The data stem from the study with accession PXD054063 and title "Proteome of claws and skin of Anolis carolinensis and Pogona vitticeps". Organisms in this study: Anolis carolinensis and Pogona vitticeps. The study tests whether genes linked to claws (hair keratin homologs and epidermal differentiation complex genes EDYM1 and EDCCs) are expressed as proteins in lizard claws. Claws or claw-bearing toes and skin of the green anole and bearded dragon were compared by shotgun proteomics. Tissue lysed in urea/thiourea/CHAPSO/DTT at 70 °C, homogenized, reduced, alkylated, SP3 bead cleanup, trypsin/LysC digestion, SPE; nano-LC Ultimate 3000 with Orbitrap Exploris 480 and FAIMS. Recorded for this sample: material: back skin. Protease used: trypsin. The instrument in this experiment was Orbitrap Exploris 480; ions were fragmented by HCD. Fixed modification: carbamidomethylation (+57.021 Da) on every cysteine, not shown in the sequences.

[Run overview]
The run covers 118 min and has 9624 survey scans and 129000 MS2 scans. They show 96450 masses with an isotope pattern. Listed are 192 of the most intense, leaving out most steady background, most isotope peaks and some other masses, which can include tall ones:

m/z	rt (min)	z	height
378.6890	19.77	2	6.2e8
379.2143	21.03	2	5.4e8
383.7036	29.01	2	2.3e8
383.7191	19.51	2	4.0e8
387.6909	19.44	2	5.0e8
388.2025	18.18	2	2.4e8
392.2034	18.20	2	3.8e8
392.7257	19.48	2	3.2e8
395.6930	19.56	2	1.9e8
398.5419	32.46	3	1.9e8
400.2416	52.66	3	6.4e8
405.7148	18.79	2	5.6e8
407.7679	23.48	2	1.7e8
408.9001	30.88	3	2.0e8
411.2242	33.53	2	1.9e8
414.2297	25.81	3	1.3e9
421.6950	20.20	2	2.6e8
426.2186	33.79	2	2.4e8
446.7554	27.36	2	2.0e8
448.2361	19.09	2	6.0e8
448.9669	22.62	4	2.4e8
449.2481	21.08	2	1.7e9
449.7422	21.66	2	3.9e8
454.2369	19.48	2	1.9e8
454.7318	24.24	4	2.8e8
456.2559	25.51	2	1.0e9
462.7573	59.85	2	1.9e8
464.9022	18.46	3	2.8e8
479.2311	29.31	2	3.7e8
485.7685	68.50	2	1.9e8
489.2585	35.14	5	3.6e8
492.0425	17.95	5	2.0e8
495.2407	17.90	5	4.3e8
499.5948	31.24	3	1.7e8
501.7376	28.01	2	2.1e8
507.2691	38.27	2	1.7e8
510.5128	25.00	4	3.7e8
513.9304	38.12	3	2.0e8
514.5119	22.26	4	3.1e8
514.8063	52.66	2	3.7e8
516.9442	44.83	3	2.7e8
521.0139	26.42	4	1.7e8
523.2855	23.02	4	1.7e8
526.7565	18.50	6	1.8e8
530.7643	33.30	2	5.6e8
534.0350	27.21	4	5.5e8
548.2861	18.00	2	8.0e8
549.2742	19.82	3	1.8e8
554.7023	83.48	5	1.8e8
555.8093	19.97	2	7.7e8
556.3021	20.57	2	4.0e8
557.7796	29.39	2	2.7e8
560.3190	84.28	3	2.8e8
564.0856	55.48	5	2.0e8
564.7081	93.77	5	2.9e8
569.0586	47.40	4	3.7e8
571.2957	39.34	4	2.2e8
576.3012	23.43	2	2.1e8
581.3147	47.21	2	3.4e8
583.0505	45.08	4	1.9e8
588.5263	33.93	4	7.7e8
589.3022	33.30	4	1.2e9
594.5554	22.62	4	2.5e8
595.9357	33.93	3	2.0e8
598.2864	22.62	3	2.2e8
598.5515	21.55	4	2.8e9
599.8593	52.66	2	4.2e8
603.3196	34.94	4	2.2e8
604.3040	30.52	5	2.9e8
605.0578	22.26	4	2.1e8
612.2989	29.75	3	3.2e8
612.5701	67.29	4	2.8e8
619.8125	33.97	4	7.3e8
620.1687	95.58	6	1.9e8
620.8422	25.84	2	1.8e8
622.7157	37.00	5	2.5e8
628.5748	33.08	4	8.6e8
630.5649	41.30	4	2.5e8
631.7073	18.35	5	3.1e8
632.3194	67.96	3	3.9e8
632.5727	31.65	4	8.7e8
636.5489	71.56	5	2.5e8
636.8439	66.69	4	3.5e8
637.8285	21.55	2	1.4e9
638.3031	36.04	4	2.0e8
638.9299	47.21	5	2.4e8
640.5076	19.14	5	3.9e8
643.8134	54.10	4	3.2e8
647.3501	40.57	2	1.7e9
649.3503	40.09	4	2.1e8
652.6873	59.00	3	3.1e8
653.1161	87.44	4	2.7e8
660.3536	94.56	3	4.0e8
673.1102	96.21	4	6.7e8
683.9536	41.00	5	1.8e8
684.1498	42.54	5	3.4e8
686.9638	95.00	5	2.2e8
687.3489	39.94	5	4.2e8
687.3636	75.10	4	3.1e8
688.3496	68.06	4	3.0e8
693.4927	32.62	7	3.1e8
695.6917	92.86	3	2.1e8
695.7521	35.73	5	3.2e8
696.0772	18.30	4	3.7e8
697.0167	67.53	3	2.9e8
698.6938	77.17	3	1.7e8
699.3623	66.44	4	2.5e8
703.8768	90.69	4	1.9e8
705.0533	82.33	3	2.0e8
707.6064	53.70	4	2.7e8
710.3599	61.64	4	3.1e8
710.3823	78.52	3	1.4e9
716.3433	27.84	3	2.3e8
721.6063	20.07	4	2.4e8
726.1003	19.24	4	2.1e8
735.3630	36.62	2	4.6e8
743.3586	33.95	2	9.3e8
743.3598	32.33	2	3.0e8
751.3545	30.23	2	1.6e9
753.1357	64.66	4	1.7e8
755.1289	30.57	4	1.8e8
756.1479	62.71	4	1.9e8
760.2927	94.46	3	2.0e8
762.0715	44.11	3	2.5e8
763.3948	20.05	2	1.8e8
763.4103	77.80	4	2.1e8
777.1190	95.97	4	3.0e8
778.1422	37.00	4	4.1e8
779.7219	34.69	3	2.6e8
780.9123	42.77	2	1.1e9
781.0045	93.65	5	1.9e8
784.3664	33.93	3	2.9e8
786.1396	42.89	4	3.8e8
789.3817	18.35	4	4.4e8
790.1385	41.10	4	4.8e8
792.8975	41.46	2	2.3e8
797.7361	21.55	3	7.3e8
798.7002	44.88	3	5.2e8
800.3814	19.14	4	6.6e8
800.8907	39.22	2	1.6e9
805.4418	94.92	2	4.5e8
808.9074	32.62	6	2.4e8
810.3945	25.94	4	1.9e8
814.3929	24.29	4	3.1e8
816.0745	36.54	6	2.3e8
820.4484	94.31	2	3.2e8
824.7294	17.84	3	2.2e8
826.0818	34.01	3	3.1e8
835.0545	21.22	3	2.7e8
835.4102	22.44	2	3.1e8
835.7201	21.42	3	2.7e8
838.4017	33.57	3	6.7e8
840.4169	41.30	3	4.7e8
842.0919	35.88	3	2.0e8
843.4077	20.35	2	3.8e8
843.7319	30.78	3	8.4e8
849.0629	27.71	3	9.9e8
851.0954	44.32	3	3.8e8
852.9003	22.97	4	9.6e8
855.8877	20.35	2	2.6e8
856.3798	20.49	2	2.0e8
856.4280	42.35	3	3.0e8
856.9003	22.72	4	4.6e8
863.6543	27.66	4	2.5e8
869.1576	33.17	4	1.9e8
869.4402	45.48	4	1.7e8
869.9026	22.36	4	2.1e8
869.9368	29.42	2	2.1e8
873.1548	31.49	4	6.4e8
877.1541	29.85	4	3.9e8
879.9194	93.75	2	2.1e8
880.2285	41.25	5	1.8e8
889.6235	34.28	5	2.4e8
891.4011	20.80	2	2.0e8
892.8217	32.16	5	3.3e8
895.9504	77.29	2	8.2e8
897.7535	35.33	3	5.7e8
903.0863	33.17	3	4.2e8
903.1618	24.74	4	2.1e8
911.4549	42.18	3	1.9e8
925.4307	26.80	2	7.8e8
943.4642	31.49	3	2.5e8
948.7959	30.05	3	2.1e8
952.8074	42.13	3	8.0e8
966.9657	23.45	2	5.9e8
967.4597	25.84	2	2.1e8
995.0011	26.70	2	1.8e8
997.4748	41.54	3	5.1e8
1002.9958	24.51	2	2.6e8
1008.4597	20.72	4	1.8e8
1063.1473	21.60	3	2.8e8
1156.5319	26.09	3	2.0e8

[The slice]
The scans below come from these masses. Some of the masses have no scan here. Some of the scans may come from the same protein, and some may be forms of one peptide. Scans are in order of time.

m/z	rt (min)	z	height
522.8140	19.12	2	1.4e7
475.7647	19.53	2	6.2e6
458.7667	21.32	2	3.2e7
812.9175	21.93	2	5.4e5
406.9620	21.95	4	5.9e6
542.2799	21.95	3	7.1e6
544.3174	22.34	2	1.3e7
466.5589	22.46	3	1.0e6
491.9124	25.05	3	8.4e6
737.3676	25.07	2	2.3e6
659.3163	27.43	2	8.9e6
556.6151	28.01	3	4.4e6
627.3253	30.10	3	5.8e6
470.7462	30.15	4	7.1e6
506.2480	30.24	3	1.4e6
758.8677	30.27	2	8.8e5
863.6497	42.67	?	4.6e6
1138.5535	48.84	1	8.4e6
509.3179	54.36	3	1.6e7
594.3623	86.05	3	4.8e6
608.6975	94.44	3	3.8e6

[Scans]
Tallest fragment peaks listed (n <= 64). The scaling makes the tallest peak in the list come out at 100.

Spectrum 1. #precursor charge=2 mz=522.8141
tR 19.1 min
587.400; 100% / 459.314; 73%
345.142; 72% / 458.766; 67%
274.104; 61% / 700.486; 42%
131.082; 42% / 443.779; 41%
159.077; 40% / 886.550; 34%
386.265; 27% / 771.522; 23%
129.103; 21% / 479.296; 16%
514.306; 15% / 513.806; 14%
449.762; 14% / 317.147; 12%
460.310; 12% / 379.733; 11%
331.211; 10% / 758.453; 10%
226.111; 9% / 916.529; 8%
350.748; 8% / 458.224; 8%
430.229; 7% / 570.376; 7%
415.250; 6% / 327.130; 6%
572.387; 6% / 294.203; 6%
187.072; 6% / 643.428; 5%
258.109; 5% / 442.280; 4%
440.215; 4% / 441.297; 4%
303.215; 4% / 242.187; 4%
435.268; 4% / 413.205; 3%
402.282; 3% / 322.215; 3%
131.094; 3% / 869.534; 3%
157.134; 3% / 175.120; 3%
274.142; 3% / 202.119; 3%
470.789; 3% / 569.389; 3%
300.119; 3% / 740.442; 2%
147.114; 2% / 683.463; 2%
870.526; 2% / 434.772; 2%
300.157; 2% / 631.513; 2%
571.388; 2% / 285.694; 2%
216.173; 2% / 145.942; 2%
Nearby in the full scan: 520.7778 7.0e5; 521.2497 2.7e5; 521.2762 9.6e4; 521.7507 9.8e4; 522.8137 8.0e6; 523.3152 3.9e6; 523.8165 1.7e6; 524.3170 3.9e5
Matched peaks: [(147.114, "y1 +K"), (303.215, "y2 +R"), (402.282, "y3 +V"), (587.400, "y5 +KG"), (294.203, "y5(2+)"), (700.486, "y6 +I"), (350.748, "y6(2+)"), (771.522, "y7 +A"), (386.265, "y7(2+)"), (886.550, "y8 +D"), (443.779, "y8(2+)"), (479.296, "y9(2+) +A"), (159.077, "b2 +SA"), (274.104, "b3 +D"), (345.142, "b4 +A"), (458.224, "b5 +I"), (449.762, "b9(2+)"), (129.103, "y1-H2O"), (441.297, "y4-H2O"), (442.280, "y4-NH3"), (570.376, "y5-NH3"), (285.694, "y5-NH3(2+)"), (683.463, "y6-NH3"), (434.772, "y8-H2O(2+)"), (435.268, "y8-NH3(2+)"), (470.789, "y9-NH3(2+)"), (327.130, "b4-H2O"), (440.215, "b5-H2O"), (131.082, "a2"), (317.147, "a4"), (430.229, "a5"), (513.806, "p-H2O(2+)"), (187.072, "AD internal"), (242.187, "IK internal"), (258.109, "ADA internal"), (300.157, "DAI internal"), (514.306, "p-H2O(2+) M+1")]
Likeliest peptide: SADAIKGVRK [99%]
From: Myosin-4-like (LOC110075058, A0ABM5FMB9)

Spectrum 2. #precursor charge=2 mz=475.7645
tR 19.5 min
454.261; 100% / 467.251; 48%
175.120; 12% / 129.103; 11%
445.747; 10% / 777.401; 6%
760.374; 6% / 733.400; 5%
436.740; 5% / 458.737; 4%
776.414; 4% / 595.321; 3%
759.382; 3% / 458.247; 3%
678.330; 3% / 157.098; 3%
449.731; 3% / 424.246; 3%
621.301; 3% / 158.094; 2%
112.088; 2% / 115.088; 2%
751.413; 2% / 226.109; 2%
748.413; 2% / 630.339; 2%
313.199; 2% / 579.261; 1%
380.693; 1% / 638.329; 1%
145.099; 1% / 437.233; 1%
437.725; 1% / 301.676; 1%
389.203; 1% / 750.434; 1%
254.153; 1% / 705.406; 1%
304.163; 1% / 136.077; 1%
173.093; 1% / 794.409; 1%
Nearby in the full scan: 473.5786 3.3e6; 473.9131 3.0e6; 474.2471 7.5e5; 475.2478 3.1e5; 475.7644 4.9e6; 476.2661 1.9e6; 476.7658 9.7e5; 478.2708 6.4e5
Matched peaks: [(175.120, "y1 +R"), (304.163, "y2 +E"), (638.329, "y4 +K(carb)Y"), (157.098, "b2 +GV"), (313.199, "b3 +R"), (776.414, "b6 +K(carb)YE"), (158.094, "y1-NH3"), (621.301, "y4-NH3"), (777.401, "y5-NH3"), (389.203, "y5-NH3(2+)"), (630.339, "b5-NH3"), (759.382, "b6-NH3"), (129.103, "a2"), (748.413, "a6"), (467.251, "p-NH3(2+)"), (112.088, "imm. R-NH3"), (136.077, "imm. Y")]
Likeliest peptide: GVRK(carb)YER [90%]
From: Myosin-4-like (LOC110075058, A0ABM5FMB9)

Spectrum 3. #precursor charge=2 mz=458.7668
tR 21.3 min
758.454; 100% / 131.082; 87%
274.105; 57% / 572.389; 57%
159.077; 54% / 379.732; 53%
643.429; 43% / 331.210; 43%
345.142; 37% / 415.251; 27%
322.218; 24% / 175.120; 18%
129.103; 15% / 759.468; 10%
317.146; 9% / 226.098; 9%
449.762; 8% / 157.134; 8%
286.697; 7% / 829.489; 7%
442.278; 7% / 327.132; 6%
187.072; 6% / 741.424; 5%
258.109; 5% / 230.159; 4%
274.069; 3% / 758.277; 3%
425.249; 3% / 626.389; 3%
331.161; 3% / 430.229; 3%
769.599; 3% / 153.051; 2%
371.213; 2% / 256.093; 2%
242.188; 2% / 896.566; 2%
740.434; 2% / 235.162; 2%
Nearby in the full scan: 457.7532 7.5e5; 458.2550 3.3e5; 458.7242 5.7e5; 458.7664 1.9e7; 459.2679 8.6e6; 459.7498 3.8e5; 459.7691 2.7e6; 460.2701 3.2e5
Compared with scan 1, this peptide measures about 128.09 Da lighter. Recurring here: that scan's b2, b3 and b4. Shifted by that mass, divided by the ion's charge: scan 1's y2 to 175.120 (y1 here), y5(2+) to 230.159 (y4(2+) here), y6 to 572.389 (y5 here), y6(2+) to 286.697 (y5(2+) here), y7 to 643.429 (y6 here).
Matched peaks: [(175.120, "y1 +R"), (331.210, "y3 +GV"), (230.159, "y4(2+) +K"), (572.389, "y5 +I"), (286.697, "y5(2+)"), (643.429, "y6 +A"), (322.218, "y6(2+)"), (758.454, "y7 +D"), (379.732, "y7(2+)"), (829.489, "y8 +A"), (415.251, "y8(2+)"), (159.077, "b2 +SA"), (274.105, "b3 +D"), (345.142, "b4 +A"), (442.278, "y4-NH3"), (741.424, "y7-NH3"), (371.213, "y7-NH3(2+)"), (256.093, "b3-H2O"), (327.132, "b4-H2O"), (131.082, "a2"), (317.146, "a4"), (449.762, "p-H2O(2+)"), (187.072, "AD internal"), (242.188, "IK internal"), (258.109, "ADA internal")]
Likeliest peptide: SADAIKGVR [99%]
From: Myosin-4-like (LOC110075058, A0ABM5FMB9)

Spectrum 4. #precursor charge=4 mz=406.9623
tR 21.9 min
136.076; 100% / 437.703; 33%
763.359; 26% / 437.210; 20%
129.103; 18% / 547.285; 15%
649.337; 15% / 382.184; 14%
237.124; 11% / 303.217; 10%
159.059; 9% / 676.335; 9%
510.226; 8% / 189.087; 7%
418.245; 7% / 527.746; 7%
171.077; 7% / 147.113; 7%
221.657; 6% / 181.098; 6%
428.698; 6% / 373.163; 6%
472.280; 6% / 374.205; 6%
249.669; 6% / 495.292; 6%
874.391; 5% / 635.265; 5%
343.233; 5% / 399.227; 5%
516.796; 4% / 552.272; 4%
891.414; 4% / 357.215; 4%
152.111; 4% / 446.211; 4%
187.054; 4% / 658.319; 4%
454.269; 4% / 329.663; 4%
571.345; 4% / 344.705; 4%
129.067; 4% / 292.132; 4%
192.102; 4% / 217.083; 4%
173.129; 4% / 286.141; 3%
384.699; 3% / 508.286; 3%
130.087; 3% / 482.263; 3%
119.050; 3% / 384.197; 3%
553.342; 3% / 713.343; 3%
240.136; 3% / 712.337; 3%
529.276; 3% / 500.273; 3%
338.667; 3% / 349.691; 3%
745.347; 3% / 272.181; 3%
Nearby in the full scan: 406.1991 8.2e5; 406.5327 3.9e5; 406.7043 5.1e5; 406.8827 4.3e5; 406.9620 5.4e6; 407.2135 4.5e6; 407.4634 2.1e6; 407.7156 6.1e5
Matched peaks: [(147.113, "y1 +K"), (303.217, "y2 +R"), (152.111, "y2(2+)"), (418.245, "y3 +D"), (547.285, "y4 +E"), (676.335, "y5 +E"), (338.667, "y5(2+)"), (763.359, "y6 +S"), (382.184, "y6(2+)"), (891.414, "y7 +Q"), (446.211, "y7(2+)"), (527.746, "y8(2+) +Y"), (357.215, "b3 +VKE"), (571.345, "b5 +LT"), (129.103, "y1-H2O"), (130.087, "y1-NH3"), (529.276, "y4-H2O"), (658.319, "y5-H2O"), (329.663, "y5-H2O(2+)"), (745.347, "y6-H2O"), (874.391, "y7-NH3"), (437.210, "y7-H2O(2+)"), (437.703, "y7-NH3(2+)"), (553.342, "b5-H2O"), (189.087, "SE-CO internal"), (217.083, "SE internal"), (292.132, "YQ internal"), (472.280, "KELT internal"), (136.076, "imm. Y")]
Likeliest peptide: VKELTYQSEEDRK [99%]
From: Myosin-4-like (LOC110075058, A0ABM5FMB9)

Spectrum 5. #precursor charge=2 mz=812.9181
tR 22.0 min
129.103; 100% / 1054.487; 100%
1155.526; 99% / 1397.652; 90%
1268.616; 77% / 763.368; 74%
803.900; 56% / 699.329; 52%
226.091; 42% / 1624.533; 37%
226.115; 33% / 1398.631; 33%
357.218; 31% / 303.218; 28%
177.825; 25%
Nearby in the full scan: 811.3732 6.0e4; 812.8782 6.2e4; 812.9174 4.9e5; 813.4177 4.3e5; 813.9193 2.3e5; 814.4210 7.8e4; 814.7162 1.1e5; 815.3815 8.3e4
Same neutral mass as scan 4, at another charge and at about the same time. Shared peaks include scan 4's b3, y2 and y6.
Matched peaks: [(303.218, "y2 +RK"), (763.368, "y6"), (1054.487, "y8 +YQ"), (1155.526, "y9 +T"), (1268.616, "y10 +L"), (1397.652, "y11 +E"), (699.329, "y11(2+)"), (357.218, "b3 +VKE"), (129.103, "y1-H2O"), (803.900, "p-H2O(2+)")]
Likeliest peptide: VKELTYQSEEDRK [99%]
From: Myosin-4-like (LOC110075058, A0ABM5FMB9)

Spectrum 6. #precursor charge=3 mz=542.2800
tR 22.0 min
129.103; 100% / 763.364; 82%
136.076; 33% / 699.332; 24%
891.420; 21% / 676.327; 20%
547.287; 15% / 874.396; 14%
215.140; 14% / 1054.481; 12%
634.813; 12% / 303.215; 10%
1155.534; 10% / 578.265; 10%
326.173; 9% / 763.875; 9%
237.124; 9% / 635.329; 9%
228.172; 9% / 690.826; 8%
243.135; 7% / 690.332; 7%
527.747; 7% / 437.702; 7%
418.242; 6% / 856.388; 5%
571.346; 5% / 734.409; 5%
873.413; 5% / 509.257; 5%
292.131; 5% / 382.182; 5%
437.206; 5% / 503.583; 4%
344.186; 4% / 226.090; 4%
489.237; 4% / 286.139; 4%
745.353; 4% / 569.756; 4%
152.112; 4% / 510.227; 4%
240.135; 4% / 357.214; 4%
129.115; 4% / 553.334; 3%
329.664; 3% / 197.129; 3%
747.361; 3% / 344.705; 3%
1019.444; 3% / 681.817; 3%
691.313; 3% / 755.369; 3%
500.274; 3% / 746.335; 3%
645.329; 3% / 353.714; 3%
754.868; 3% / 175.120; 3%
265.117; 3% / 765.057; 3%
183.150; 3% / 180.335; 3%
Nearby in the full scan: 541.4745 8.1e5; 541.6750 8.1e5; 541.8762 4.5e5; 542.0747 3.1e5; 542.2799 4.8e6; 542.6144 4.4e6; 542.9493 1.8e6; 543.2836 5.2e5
Same neutral mass as scan 4, at another charge and at about the same time. The peaks in common include that scan's y2(2+), y3, y4, y5, y6, y6(2+), y7 and y8(2+).
Matched peaks: [(303.215, "y2 +RK"), (152.112, "y2(2+)"), (418.242, "y3 +D"), (547.287, "y4 +E"), (676.327, "y5 +E"), (763.364, "y6 +S"), (382.182, "y6(2+)"), (891.420, "y7 +Q"), (1054.481, "y8 +Y"), (527.747, "y8(2+)"), (1155.534, "y9 +T"), (578.265, "y9(2+)"), (634.813, "y10(2+) +L"), (699.332, "y11(2+) +E"), (509.257, "y12(3+) +K"), (228.172, "b2 +VK"), (357.214, "b3 +E"), (571.346, "b5 +LT"), (734.409, "b6 +Y"), (129.103, "y1-H2O"), (329.664, "y5-H2O(2+)"), (745.353, "y6-H2O"), (746.335, "y6-NH3"), (873.413, "y7-H2O"), (874.396, "y7-NH3"), (437.206, "y7-H2O(2+)"), (437.702, "y7-NH3(2+)"), (569.756, "y9-NH3(2+)"), (690.332, "y11-H2O(2+)"), (690.826, "y11-NH3(2+)"), (754.868, "y12-NH3(2+)"), (553.334, "b5-H2O"), (197.129, "LT-H2O internal"), (215.140, "LT internal"), (243.135, "EL internal"), (292.131, "YQ internal"), (129.115, "imm. R"), (136.076, "imm. Y"), (755.369, "y12-NH3(2+) M+1")]
Likeliest peptide: VKELTYQSEEDRK [99%]
From: Myosin-4-like (LOC110075058, A0ABM5FMB9)

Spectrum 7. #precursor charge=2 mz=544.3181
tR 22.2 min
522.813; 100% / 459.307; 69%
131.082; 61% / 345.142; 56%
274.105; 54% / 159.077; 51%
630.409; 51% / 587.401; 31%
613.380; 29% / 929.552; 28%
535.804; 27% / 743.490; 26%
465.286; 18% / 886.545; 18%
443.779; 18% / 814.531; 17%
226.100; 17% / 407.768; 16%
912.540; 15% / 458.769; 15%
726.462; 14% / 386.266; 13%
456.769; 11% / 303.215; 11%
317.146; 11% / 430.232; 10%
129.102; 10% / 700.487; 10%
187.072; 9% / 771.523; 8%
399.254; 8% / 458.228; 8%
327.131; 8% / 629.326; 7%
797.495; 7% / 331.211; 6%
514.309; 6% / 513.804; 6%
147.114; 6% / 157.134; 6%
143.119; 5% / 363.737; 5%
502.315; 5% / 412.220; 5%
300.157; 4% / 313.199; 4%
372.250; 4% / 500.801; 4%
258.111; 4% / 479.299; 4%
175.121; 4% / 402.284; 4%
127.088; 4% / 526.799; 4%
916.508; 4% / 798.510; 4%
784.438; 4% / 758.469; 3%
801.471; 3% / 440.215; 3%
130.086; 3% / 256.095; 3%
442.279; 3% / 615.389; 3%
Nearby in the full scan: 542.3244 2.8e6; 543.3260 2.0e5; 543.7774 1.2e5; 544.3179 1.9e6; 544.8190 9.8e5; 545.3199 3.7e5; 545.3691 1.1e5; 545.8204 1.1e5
Against scan 1, the neutral mass is about 43.01 Da heavier. Recurring here: that scan's b2, b3, b4, b5, y1, y2 and y3. Moved by the same mass, divided by the ion's charge: that scan's y5 to 630.409, y6 to 743.490, y6(2+) to 372.250, y7 to 814.531, y7(2+) to 407.768.
Matched peaks: [(147.114, "y1 +K"), (303.215, "y2 +R"), (402.284, "y3 +V"), (459.307, "y4 +G"), (630.409, "y5 +K(carb)"), (743.490, "y6 +I"), (372.250, "y6(2+)"), (814.531, "y7 +A"), (407.768, "y7(2+)"), (929.552, "y8 +D"), (465.286, "y8(2+)"), (500.801, "y9(2+) +A"), (159.077, "b2 +SA"), (274.105, "b3 +D"), (345.142, "b4 +A"), (458.228, "b5 +I"), (629.326, "b6 +K(carb)"), (129.102, "y1-H2O"), (130.086, "y1-NH3"), (442.279, "y4-NH3"), (613.380, "y5-NH3"), (726.462, "y6-NH3"), (363.737, "y6-NH3(2+)"), (399.254, "y7-NH3(2+)"), (456.769, "y8-NH3(2+)"), (256.095, "b3-H2O"), (327.131, "b4-H2O"), (440.215, "b5-H2O"), (131.082, "a2"), (317.146, "a4"), (430.232, "a5"), (535.804, "p-NH3(2+)"), (187.072, "AD internal"), (258.111, "ADA internal"), (300.157, "DAI internal"), (313.199, "GVR internal")]
Likeliest peptide: SADAIK(carb)GVRK [90%]
From: Myosin-4-like (LOC110075058, A0ABM5FMB9)

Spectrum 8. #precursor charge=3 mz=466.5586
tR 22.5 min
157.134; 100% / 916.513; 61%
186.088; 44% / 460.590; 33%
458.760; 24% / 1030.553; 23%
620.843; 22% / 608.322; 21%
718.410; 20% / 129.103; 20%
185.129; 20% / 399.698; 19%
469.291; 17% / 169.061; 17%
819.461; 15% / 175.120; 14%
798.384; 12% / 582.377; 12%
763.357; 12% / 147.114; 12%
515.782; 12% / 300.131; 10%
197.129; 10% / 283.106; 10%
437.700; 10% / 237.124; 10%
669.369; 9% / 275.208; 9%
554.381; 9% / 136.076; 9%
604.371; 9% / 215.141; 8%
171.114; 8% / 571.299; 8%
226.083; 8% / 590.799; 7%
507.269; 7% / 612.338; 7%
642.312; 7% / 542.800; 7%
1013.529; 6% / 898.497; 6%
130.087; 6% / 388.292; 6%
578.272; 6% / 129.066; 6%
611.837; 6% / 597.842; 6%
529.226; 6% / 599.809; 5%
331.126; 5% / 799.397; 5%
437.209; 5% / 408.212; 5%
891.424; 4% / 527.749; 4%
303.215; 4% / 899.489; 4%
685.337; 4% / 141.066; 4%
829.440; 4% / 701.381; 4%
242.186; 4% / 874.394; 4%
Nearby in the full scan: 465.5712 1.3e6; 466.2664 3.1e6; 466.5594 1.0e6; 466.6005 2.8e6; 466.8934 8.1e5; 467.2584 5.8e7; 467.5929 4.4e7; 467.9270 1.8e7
Relative to scan 6, the neutral mass is about 227.16 Da lighter. Shared peaks include scan 6's y2, y6, y7, y8(2+) and y9(2+).
Matched peaks: [(147.114, "y1 +K"), (303.215, "y2 +R"), (763.357, "y6"), (891.424, "y7 +Q"), (527.749, "y8(2+) +Y"), (578.272, "y9(2+) +T"), (129.103, "y1-H2O"), (130.087, "y1-NH3"), (874.394, "y7-NH3"), (437.209, "y7-H2O(2+)"), (437.700, "y7-NH3(2+)"), (215.141, "a2"), (136.076, "imm. Y")]
Likeliest peptide: ELTYQSEEDRK [90%]
From: Myosin-4-like (LOC110075058, A0ABM5FMB9)
Further peaks fit a co-eluting peptide: ALGQNPTNSEIKK [z=3] - b2 185.129, y2 275.208, y3 388.292, y5 604.371, y6 718.410, y7 819.461, y8 916.513, y9 1030.553

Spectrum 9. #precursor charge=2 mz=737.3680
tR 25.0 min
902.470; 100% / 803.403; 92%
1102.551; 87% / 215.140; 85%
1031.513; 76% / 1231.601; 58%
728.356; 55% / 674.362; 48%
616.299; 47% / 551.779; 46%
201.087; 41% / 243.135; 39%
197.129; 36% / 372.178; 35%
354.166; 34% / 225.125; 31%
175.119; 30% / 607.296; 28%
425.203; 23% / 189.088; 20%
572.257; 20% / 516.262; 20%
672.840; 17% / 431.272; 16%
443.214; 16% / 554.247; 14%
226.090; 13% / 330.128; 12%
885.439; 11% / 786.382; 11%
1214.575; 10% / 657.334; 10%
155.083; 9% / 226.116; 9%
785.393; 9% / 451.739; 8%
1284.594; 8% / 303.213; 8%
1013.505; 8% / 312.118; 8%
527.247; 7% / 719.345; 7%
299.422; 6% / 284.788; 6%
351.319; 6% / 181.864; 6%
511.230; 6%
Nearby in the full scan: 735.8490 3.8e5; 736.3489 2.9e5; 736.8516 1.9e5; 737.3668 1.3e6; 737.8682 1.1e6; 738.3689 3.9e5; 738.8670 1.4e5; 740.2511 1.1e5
Matched peaks: [(175.119, "y1 +R"), (303.213, "y2 +K"), (431.272, "y3 +Q"), (674.362, "y5 +NE"), (803.403, "y6 +E"), (902.470, "y7 +V"), (451.739, "y7(2+)"), (1031.513, "y8 +E"), (516.262, "y8(2+)"), (1102.551, "y9 +A"), (551.779, "y9(2+)"), (1231.601, "y10 +E"), (616.299, "y10(2+)"), (672.840, "y11(2+) +L"), (243.135, "b2 +EL"), (372.178, "b3 +E"), (443.214, "b4 +A"), (572.257, "b5 +E"), (657.334, "y5-NH3"), (785.393, "y6-H2O"), (786.382, "y6-NH3"), (885.439, "y7-NH3"), (1013.505, "y8-H2O"), (1214.575, "y10-NH3"), (607.296, "y10-H2O(2+)"), (225.125, "b2-H2O"), (354.166, "b3-H2O"), (425.203, "b4-H2O"), (554.247, "b5-H2O"), (215.140, "a2"), (728.356, "p-H2O(2+)"), (201.087, "EA internal"), (312.118, "EAE-H2O internal"), (330.128, "EAE internal")]
Likeliest peptide: ELEAEVENEQKR [99%]
From: Myosin-4-like (LOC110075058, A0ABM5FMB9)

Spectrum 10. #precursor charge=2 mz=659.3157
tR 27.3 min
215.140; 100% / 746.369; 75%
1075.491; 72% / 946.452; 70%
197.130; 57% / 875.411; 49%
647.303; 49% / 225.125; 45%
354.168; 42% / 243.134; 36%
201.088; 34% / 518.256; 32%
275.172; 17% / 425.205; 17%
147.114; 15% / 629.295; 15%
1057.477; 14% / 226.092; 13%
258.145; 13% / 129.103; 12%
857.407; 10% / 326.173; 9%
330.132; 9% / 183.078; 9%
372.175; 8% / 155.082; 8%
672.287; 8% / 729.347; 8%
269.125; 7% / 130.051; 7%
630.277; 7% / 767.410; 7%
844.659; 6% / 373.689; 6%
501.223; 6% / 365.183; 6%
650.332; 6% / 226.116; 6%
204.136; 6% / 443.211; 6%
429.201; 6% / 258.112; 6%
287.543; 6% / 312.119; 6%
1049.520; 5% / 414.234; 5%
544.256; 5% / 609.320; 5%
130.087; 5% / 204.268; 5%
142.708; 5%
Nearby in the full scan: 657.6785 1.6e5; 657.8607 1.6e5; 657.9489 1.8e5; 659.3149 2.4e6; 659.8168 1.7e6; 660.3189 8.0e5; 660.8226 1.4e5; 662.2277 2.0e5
Relative to scan 9, this peptide measures about 156.10 Da lighter. Recurring here: that scan's b2, b3 and b4. Moved by the same mass: scan 9's y2 to 147.114 (y1 here), y3 to 275.172 (y2 here), y5 to 518.256 (y4 here), y6 to 647.303 (y5 here), y7 to 746.369 (y6 here).
Matched peaks: [(147.114, "y1 +K"), (275.172, "y2 +Q"), (518.256, "y4 +NE"), (647.303, "y5 +E"), (746.369, "y6 +V"), (373.689, "y6(2+)"), (875.411, "y7 +E"), (946.452, "y8 +A"), (1075.491, "y9 +E"), (243.134, "b2 +EL"), (372.175, "b3 +E"), (443.211, "b4 +A"), (129.103, "y1-H2O"), (130.087, "y1-NH3"), (258.145, "y2-NH3"), (501.223, "y4-NH3"), (629.295, "y5-H2O"), (630.277, "y5-NH3"), (729.347, "y6-NH3"), (857.407, "y7-H2O"), (429.201, "y7-H2O(2+)"), (1057.477, "y9-H2O"), (225.125, "b2-H2O"), (354.168, "b3-H2O"), (425.205, "b4-H2O"), (215.140, "a2"), (183.078, "EA-H2O internal"), (201.088, "EA internal"), (312.119, "EAE-H2O internal"), (330.132, "EAE internal")]
Likeliest peptide: ELEAEVENEQK [99%]
From: Myosin-4-like (LOC110075058, A0ABM5FMB9)

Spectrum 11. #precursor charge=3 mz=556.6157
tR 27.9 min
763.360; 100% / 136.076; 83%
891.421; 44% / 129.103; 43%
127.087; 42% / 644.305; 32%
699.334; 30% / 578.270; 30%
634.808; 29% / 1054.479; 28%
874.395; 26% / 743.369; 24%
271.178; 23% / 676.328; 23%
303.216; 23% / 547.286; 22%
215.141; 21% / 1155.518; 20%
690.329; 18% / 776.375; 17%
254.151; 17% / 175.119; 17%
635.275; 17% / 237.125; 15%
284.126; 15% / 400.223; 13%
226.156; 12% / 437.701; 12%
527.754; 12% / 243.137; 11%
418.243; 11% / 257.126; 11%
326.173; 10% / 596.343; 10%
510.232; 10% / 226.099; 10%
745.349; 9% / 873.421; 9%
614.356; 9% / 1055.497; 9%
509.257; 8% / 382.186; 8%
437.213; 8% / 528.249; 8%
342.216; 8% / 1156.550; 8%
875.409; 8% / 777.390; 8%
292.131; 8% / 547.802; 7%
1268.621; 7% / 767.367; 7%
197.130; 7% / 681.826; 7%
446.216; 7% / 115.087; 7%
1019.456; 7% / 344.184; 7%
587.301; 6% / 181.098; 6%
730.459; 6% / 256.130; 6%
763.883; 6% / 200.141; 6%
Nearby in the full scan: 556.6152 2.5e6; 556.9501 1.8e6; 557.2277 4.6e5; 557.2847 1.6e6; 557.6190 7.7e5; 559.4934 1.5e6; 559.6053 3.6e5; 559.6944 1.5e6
Compared with scan 5, this peptide measures about 43.00 Da heavier. Recurring here: that scan's y2, y6, y8, y9, y10 and y11(2+). Moved by the same mass: that scan's b3 to 400.223.
Matched peaks: [(303.216, "y2 +RK"), (418.243, "y3 +D"), (547.286, "y4 +E"), (676.328, "y5 +E"), (763.360, "y6 +S"), (382.186, "y6(2+)"), (891.421, "y7 +Q"), (446.216, "y7(2+)"), (1054.479, "y8 +Y"), (527.754, "y8(2+)"), (1155.518, "y9 +T"), (578.270, "y9(2+)"), (1268.621, "y10 +L"), (634.808, "y10(2+)"), (699.334, "y11(2+) +E"), (271.178, "b2 +VK(carb)"), (400.223, "b3 +E"), (614.356, "b5 +LT"), (129.103, "y1-H2O"), (745.349, "y6-H2O"), (873.421, "y7-H2O"), (874.395, "y7-NH3"), (437.213, "y7-H2O(2+)"), (437.701, "y7-NH3(2+)"), (690.329, "y11-H2O(2+)"), (776.375, "y12-NH3(2+)"), (254.151, "b2-NH3"), (127.087, "b2-H2O(2+)"), (596.343, "b5-H2O"), (197.130, "LT-H2O internal"), (215.141, "LT internal"), (243.137, "EL internal"), (292.131, "YQ internal"), (326.173, "ELT-H2O internal"), (344.184, "ELT internal"), (136.076, "imm. Y")]
Likeliest peptide: VK(carb)ELTYQSEEDRK [70%] / (carb)-VKELTYQSEEDRK [20%]
The site of the modification is ambiguous.
From: Myosin-4-like (LOC110075058, A0ABM5FMB9)

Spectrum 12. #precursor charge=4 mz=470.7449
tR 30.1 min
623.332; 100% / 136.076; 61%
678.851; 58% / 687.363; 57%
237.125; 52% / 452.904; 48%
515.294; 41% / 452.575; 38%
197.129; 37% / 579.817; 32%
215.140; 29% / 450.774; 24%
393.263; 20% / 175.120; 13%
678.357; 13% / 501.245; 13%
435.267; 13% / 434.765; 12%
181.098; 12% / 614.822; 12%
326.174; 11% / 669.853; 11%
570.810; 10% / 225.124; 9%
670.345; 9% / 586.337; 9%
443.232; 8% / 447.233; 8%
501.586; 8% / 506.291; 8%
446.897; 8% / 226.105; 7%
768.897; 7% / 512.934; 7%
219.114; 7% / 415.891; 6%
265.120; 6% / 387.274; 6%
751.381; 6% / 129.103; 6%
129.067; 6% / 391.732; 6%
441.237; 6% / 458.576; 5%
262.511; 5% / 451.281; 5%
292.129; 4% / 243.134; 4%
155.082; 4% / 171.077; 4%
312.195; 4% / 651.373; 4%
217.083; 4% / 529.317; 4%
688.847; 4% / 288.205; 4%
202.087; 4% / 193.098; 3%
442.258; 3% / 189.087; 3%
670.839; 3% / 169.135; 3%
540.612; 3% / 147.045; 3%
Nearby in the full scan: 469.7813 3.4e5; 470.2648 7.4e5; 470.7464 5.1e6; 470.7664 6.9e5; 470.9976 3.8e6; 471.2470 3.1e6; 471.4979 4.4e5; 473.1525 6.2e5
Matched peaks: [(175.120, "y1 +R"), (288.205, "y2 +L"), (387.274, "y3 +V"), (393.263, "y6(2+) +RKN"), (262.511, "y6(3+)"), (450.774, "y7(2+) +D"), (515.294, "y8(2+) +E"), (579.817, "y9(2+) +E"), (623.332, "y10(2+) +S"), (415.891, "y10(3+)"), (687.363, "y11(2+) +Q"), (458.576, "y11(3+)"), (768.897, "y12(2+) +Y"), (512.934, "y12(3+)"), (243.134, "b2 +EL"), (442.258, "y7-NH3(2+)"), (506.291, "y8-H2O(2+)"), (570.810, "y9-H2O(2+)"), (614.822, "y10-NH3(2+)"), (678.357, "y11-H2O(2+)"), (678.851, "y11-NH3(2+)"), (225.124, "b2-H2O"), (326.174, "b3-H2O"), (215.140, "a2"), (189.087, "SE-CO internal"), (217.083, "SE internal"), (237.125, "TY-CO internal"), (265.120, "TY internal"), (292.129, "YQ internal"), (136.076, "imm. Y")]
Likeliest peptide: ELTYQSEEDRKNVLR [99%]
From: Myosin-4-like (LOC110075058, A0ABM5FMB9)

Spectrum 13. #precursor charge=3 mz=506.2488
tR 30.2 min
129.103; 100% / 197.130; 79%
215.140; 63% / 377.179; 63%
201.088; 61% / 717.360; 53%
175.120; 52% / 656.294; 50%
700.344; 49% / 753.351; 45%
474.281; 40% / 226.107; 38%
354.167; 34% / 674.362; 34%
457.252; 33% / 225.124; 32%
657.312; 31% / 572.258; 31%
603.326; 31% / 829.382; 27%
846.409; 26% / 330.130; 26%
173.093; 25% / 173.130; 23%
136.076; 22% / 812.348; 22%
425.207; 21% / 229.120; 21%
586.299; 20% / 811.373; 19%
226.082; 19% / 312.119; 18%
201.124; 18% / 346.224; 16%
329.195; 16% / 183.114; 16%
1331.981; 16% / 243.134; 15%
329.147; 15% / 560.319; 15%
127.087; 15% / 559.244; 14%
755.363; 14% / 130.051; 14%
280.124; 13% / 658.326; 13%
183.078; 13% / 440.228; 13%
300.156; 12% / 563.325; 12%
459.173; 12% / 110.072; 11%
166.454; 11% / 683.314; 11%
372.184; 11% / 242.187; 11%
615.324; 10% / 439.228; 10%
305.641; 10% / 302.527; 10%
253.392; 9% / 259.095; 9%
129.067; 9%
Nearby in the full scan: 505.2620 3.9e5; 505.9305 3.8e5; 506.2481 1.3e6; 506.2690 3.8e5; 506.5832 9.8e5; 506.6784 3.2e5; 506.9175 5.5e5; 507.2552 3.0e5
Relative to scan 9, this peptide measures about 43.00 Da heavier. Recurring here: that scan's b2, b5 and y1. Shifted by that mass: that scan's y2 to 346.224, y3 to 474.281, y5 to 717.360, y6 to 846.409.
Matched peaks: [(175.120, "y1 +R"), (346.224, "y2 +K(carb)"), (474.281, "y3 +Q"), (603.326, "y4 +E"), (717.360, "y5 +N"), (846.409, "y6 +E"), (243.134, "b2 +EL"), (572.258, "b5 +EAE"), (329.195, "y2-NH3"), (457.252, "y3-NH3"), (586.299, "y4-NH3"), (700.344, "y5-NH3"), (829.382, "y6-NH3"), (225.124, "b2-H2O"), (354.167, "b3-H2O"), (425.207, "b4-H2O"), (215.140, "a2"), (300.156, "AEV internal"), (312.119, "EAE-H2O internal"), (330.130, "EAE internal")]
Likeliest peptide: ELEAEVENEQK(carb)R [90%]
From: Myosin-4-like (LOC110075058, A0ABM5FMB9)

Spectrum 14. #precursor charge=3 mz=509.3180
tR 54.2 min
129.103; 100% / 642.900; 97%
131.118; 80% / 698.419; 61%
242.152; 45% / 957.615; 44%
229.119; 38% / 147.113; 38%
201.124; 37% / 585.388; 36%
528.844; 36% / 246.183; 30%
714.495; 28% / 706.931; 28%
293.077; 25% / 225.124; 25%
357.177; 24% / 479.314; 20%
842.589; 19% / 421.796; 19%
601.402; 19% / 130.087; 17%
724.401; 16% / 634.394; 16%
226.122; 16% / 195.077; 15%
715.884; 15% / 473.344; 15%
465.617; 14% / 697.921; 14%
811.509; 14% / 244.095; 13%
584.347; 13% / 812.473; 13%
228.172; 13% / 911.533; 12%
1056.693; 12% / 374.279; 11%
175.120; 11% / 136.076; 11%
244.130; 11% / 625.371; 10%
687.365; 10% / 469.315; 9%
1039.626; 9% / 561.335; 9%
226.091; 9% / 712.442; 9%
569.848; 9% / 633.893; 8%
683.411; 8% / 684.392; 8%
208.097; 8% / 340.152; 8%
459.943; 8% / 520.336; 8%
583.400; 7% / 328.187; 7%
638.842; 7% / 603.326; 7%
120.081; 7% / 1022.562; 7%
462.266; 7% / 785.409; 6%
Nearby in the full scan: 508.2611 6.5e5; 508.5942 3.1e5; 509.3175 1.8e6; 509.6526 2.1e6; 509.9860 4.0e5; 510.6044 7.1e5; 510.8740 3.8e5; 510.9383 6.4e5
Matched peaks: [(147.113, "y1 +K"), (246.183, "y2 +V"), (374.279, "y3 +K"), (473.344, "y4 +V"), (601.402, "y5 +Q"), (714.495, "y6 +L"), (842.589, "y7 +K"), (421.796, "y7(2+)"), (957.615, "y8 +D"), (479.314, "y8(2+)"), (1056.693, "y9 +V"), (528.844, "y9(2+)"), (585.388, "y10(2+) +L"), (642.900, "y11(2+) +D"), (706.931, "y12(2+) +Q"), (242.152, "b2 +LQ"), (357.177, "b3 +D"), (129.103, "y1-H2O"), (130.087, "y1-NH3"), (228.172, "y2-H2O"), (520.336, "y9-NH3(2+)"), (633.893, "y11-H2O(2+)"), (634.394, "y11-NH3(2+)"), (697.921, "y12-H2O(2+)"), (698.419, "y12-NH3(2+)"), (225.124, "b2-NH3"), (340.152, "b3-NH3"), (201.124, "DL-CO internal"), (229.119, "DL internal"), (244.095, "QD internal"), (244.130, "DK internal"), (328.187, "DLV internal"), (469.315, "KLQV internal")]
Likeliest peptide: LQDLVDKLQVKVK [99%]
From: Myosin-4-like (LOC110075058, A0ABM5FMB9)

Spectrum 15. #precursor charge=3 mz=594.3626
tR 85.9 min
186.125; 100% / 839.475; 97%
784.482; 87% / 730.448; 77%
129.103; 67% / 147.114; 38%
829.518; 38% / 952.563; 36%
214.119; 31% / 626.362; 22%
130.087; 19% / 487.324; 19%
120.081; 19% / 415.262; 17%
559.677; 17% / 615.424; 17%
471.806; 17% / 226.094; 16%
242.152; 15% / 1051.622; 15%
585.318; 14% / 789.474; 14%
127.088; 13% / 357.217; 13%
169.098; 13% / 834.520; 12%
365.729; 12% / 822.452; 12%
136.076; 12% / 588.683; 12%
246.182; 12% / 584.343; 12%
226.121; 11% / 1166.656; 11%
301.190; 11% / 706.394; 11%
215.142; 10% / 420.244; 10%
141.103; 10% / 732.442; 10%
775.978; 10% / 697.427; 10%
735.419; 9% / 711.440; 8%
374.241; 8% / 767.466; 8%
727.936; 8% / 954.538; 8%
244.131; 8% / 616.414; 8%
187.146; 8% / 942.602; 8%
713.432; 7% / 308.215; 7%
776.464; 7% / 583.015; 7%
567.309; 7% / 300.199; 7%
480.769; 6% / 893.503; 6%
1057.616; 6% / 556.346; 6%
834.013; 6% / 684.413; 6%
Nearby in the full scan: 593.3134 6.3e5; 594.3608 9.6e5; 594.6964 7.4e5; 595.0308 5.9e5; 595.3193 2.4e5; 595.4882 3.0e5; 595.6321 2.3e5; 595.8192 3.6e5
Matched peaks: [(147.114, "y1 +K"), (246.182, "y2 +V"), (374.241, "y3 +Q"), (487.324, "y4 +L"), (615.424, "y5 +K"), (308.215, "y5(2+)"), (730.448, "y6 +D"), (365.729, "y6(2+)"), (829.518, "y7 +V"), (415.262, "y7(2+)"), (942.602, "y8 +L"), (471.806, "y8(2+)"), (1057.616, "y9 +D"), (727.936, "y12(2+) +RLQ"), (784.482, "y13(2+) +L"), (834.013, "y14(2+) +V"), (556.346, "y14(3+)"), (214.119, "b2 +NV"), (242.152, "b4(2+) +LR"), (839.475, "b7 +LQD"), (420.244, "b7(2+)"), (952.563, "b8 +L"), (1051.622, "b9 +V"), (1166.656, "b10 +D"), (129.103, "y1-H2O"), (130.087, "y1-NH3"), (357.217, "y3-NH3"), (584.343, "y10-H2O(2+)"), (775.978, "y13-NH3(2+)"), (822.452, "b7-NH3"), (186.125, "a2"), (588.683, "p-NH3(3+)"), (244.131, "DK internal")]
Likeliest peptide: NVLRLQDLVDKLQVK [99%]
From: Myosin-4-like (LOC110075058, A0ABM5FMB9)

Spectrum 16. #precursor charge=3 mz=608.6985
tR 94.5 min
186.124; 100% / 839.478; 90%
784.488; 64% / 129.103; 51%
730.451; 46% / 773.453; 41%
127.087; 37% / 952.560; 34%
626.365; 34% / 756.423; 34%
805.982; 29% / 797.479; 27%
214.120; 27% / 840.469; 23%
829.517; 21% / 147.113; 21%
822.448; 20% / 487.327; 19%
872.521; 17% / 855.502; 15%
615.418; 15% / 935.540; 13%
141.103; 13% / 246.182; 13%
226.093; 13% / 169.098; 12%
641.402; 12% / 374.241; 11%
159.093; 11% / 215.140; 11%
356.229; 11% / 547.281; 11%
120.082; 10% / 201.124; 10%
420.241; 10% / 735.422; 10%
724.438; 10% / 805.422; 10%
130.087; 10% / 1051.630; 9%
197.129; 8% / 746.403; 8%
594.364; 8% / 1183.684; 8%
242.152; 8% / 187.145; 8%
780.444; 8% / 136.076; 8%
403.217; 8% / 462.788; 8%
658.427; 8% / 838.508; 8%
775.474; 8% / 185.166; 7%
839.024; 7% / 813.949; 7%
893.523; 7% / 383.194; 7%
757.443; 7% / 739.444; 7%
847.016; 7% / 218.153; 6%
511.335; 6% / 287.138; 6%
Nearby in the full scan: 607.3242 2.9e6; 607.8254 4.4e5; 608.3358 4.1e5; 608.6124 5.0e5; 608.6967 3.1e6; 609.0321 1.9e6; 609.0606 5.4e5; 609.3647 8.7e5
Compared with scan 15, this peptide measures about 43.01 Da heavier. Shared peaks include scan 15's b7, b7(2+), b8, b9, y1, y2, y3 and y4. Moved by the same mass, divided by the ion's charge: that scan's y5 to 658.427, y6 to 773.453, y7 to 872.521, y13(2+) to 805.982.
Matched peaks: [(147.113, "y1 +K"), (246.182, "y2 +V"), (374.241, "y3 +Q"), (487.327, "y4 +L"), (658.427, "y5 +K(carb)"), (773.453, "y6 +D"), (872.521, "y7 +V"), (805.982, "y13(2+)"), (214.120, "b2 +NV"), (839.478, "b7"), (420.241, "b7(2+)"), (952.560, "b8 +L"), (1051.630, "b9 +V"), (129.103, "y1-H2O"), (130.087, "y1-NH3"), (356.229, "y3-H2O"), (641.402, "y5-NH3"), (756.423, "y6-NH3"), (797.479, "y13-NH3(2+)"), (847.016, "y14-NH3(2+)"), (822.448, "b7-NH3"), (935.540, "b8-NH3"), (186.124, "a2"), (242.152, "LQ internal"), (287.138, "DK(carb) internal"), (511.335, "LRLQ internal")]
Likeliest peptide: NVLRLQDLVDK(carb)LQVK [90%]
From: Myosin-4-like (LOC110075058, A0ABM5FMB9)

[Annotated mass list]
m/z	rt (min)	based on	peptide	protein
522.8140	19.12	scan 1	SADAIKGVRK	Myosin-4-like (A0ABM5FMB9)
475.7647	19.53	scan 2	GVRK(carb)YER	Myosin-4-like (A0ABM5FMB9)
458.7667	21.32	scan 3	SADAIKGVR	Myosin-4-like (A0ABM5FMB9)
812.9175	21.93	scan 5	VKELTYQSEEDRK	Myosin-4-like (A0ABM5FMB9)
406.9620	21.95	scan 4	VKELTYQSEEDRK	Myosin-4-like (A0ABM5FMB9)
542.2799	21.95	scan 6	VKELTYQSEEDRK	Myosin-4-like (A0ABM5FMB9)
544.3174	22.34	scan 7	SADAIK(carb)GVRK	Myosin-4-like (A0ABM5FMB9)
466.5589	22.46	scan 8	ELTYQSEEDRK	Myosin-4-like (A0ABM5FMB9)
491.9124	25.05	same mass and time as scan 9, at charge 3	ELEAEVENEQKR	Myosin-4-like (A0ABM5FMB9)
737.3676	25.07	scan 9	ELEAEVENEQKR	Myosin-4-like (A0ABM5FMB9)
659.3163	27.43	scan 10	ELEAEVENEQK	Myosin-4-like (A0ABM5FMB9)
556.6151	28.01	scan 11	VK(carb)ELTYQSEEDRK (site uncertain)	Myosin-4-like (A0ABM5FMB9)
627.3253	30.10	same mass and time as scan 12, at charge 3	ELTYQSEEDRKNVLR	Myosin-4-like (A0ABM5FMB9)
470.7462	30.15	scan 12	ELTYQSEEDRKNVLR	Myosin-4-like (A0ABM5FMB9)
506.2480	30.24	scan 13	ELEAEVENEQK(carb)R	Myosin-4-like (A0ABM5FMB9)
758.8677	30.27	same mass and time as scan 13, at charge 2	ELEAEVENEQK(carb)R	Myosin-4-like (A0ABM5FMB9)
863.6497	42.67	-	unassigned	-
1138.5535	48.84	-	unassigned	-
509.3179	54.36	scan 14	LQDLVDKLQVKVK	Myosin-4-like (A0ABM5FMB9)
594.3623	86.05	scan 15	NVLRLQDLVDKLQVK	Myosin-4-like (A0ABM5FMB9)
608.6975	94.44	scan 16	NVLRLQDLVDK(carb)LQVK	Myosin-4-like (A0ABM5FMB9)

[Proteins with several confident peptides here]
- Scans 1, 2, 3, 4, 5, 6, 7, 8, 9, 10, 11, 12, 13, 14, 15 and 16: 10 peptides of Myosin-4-like (LOC110075058, A0ABM5FMB9). These scans cover residues 1822-1846 and 1848-1877 of its 1936 residues.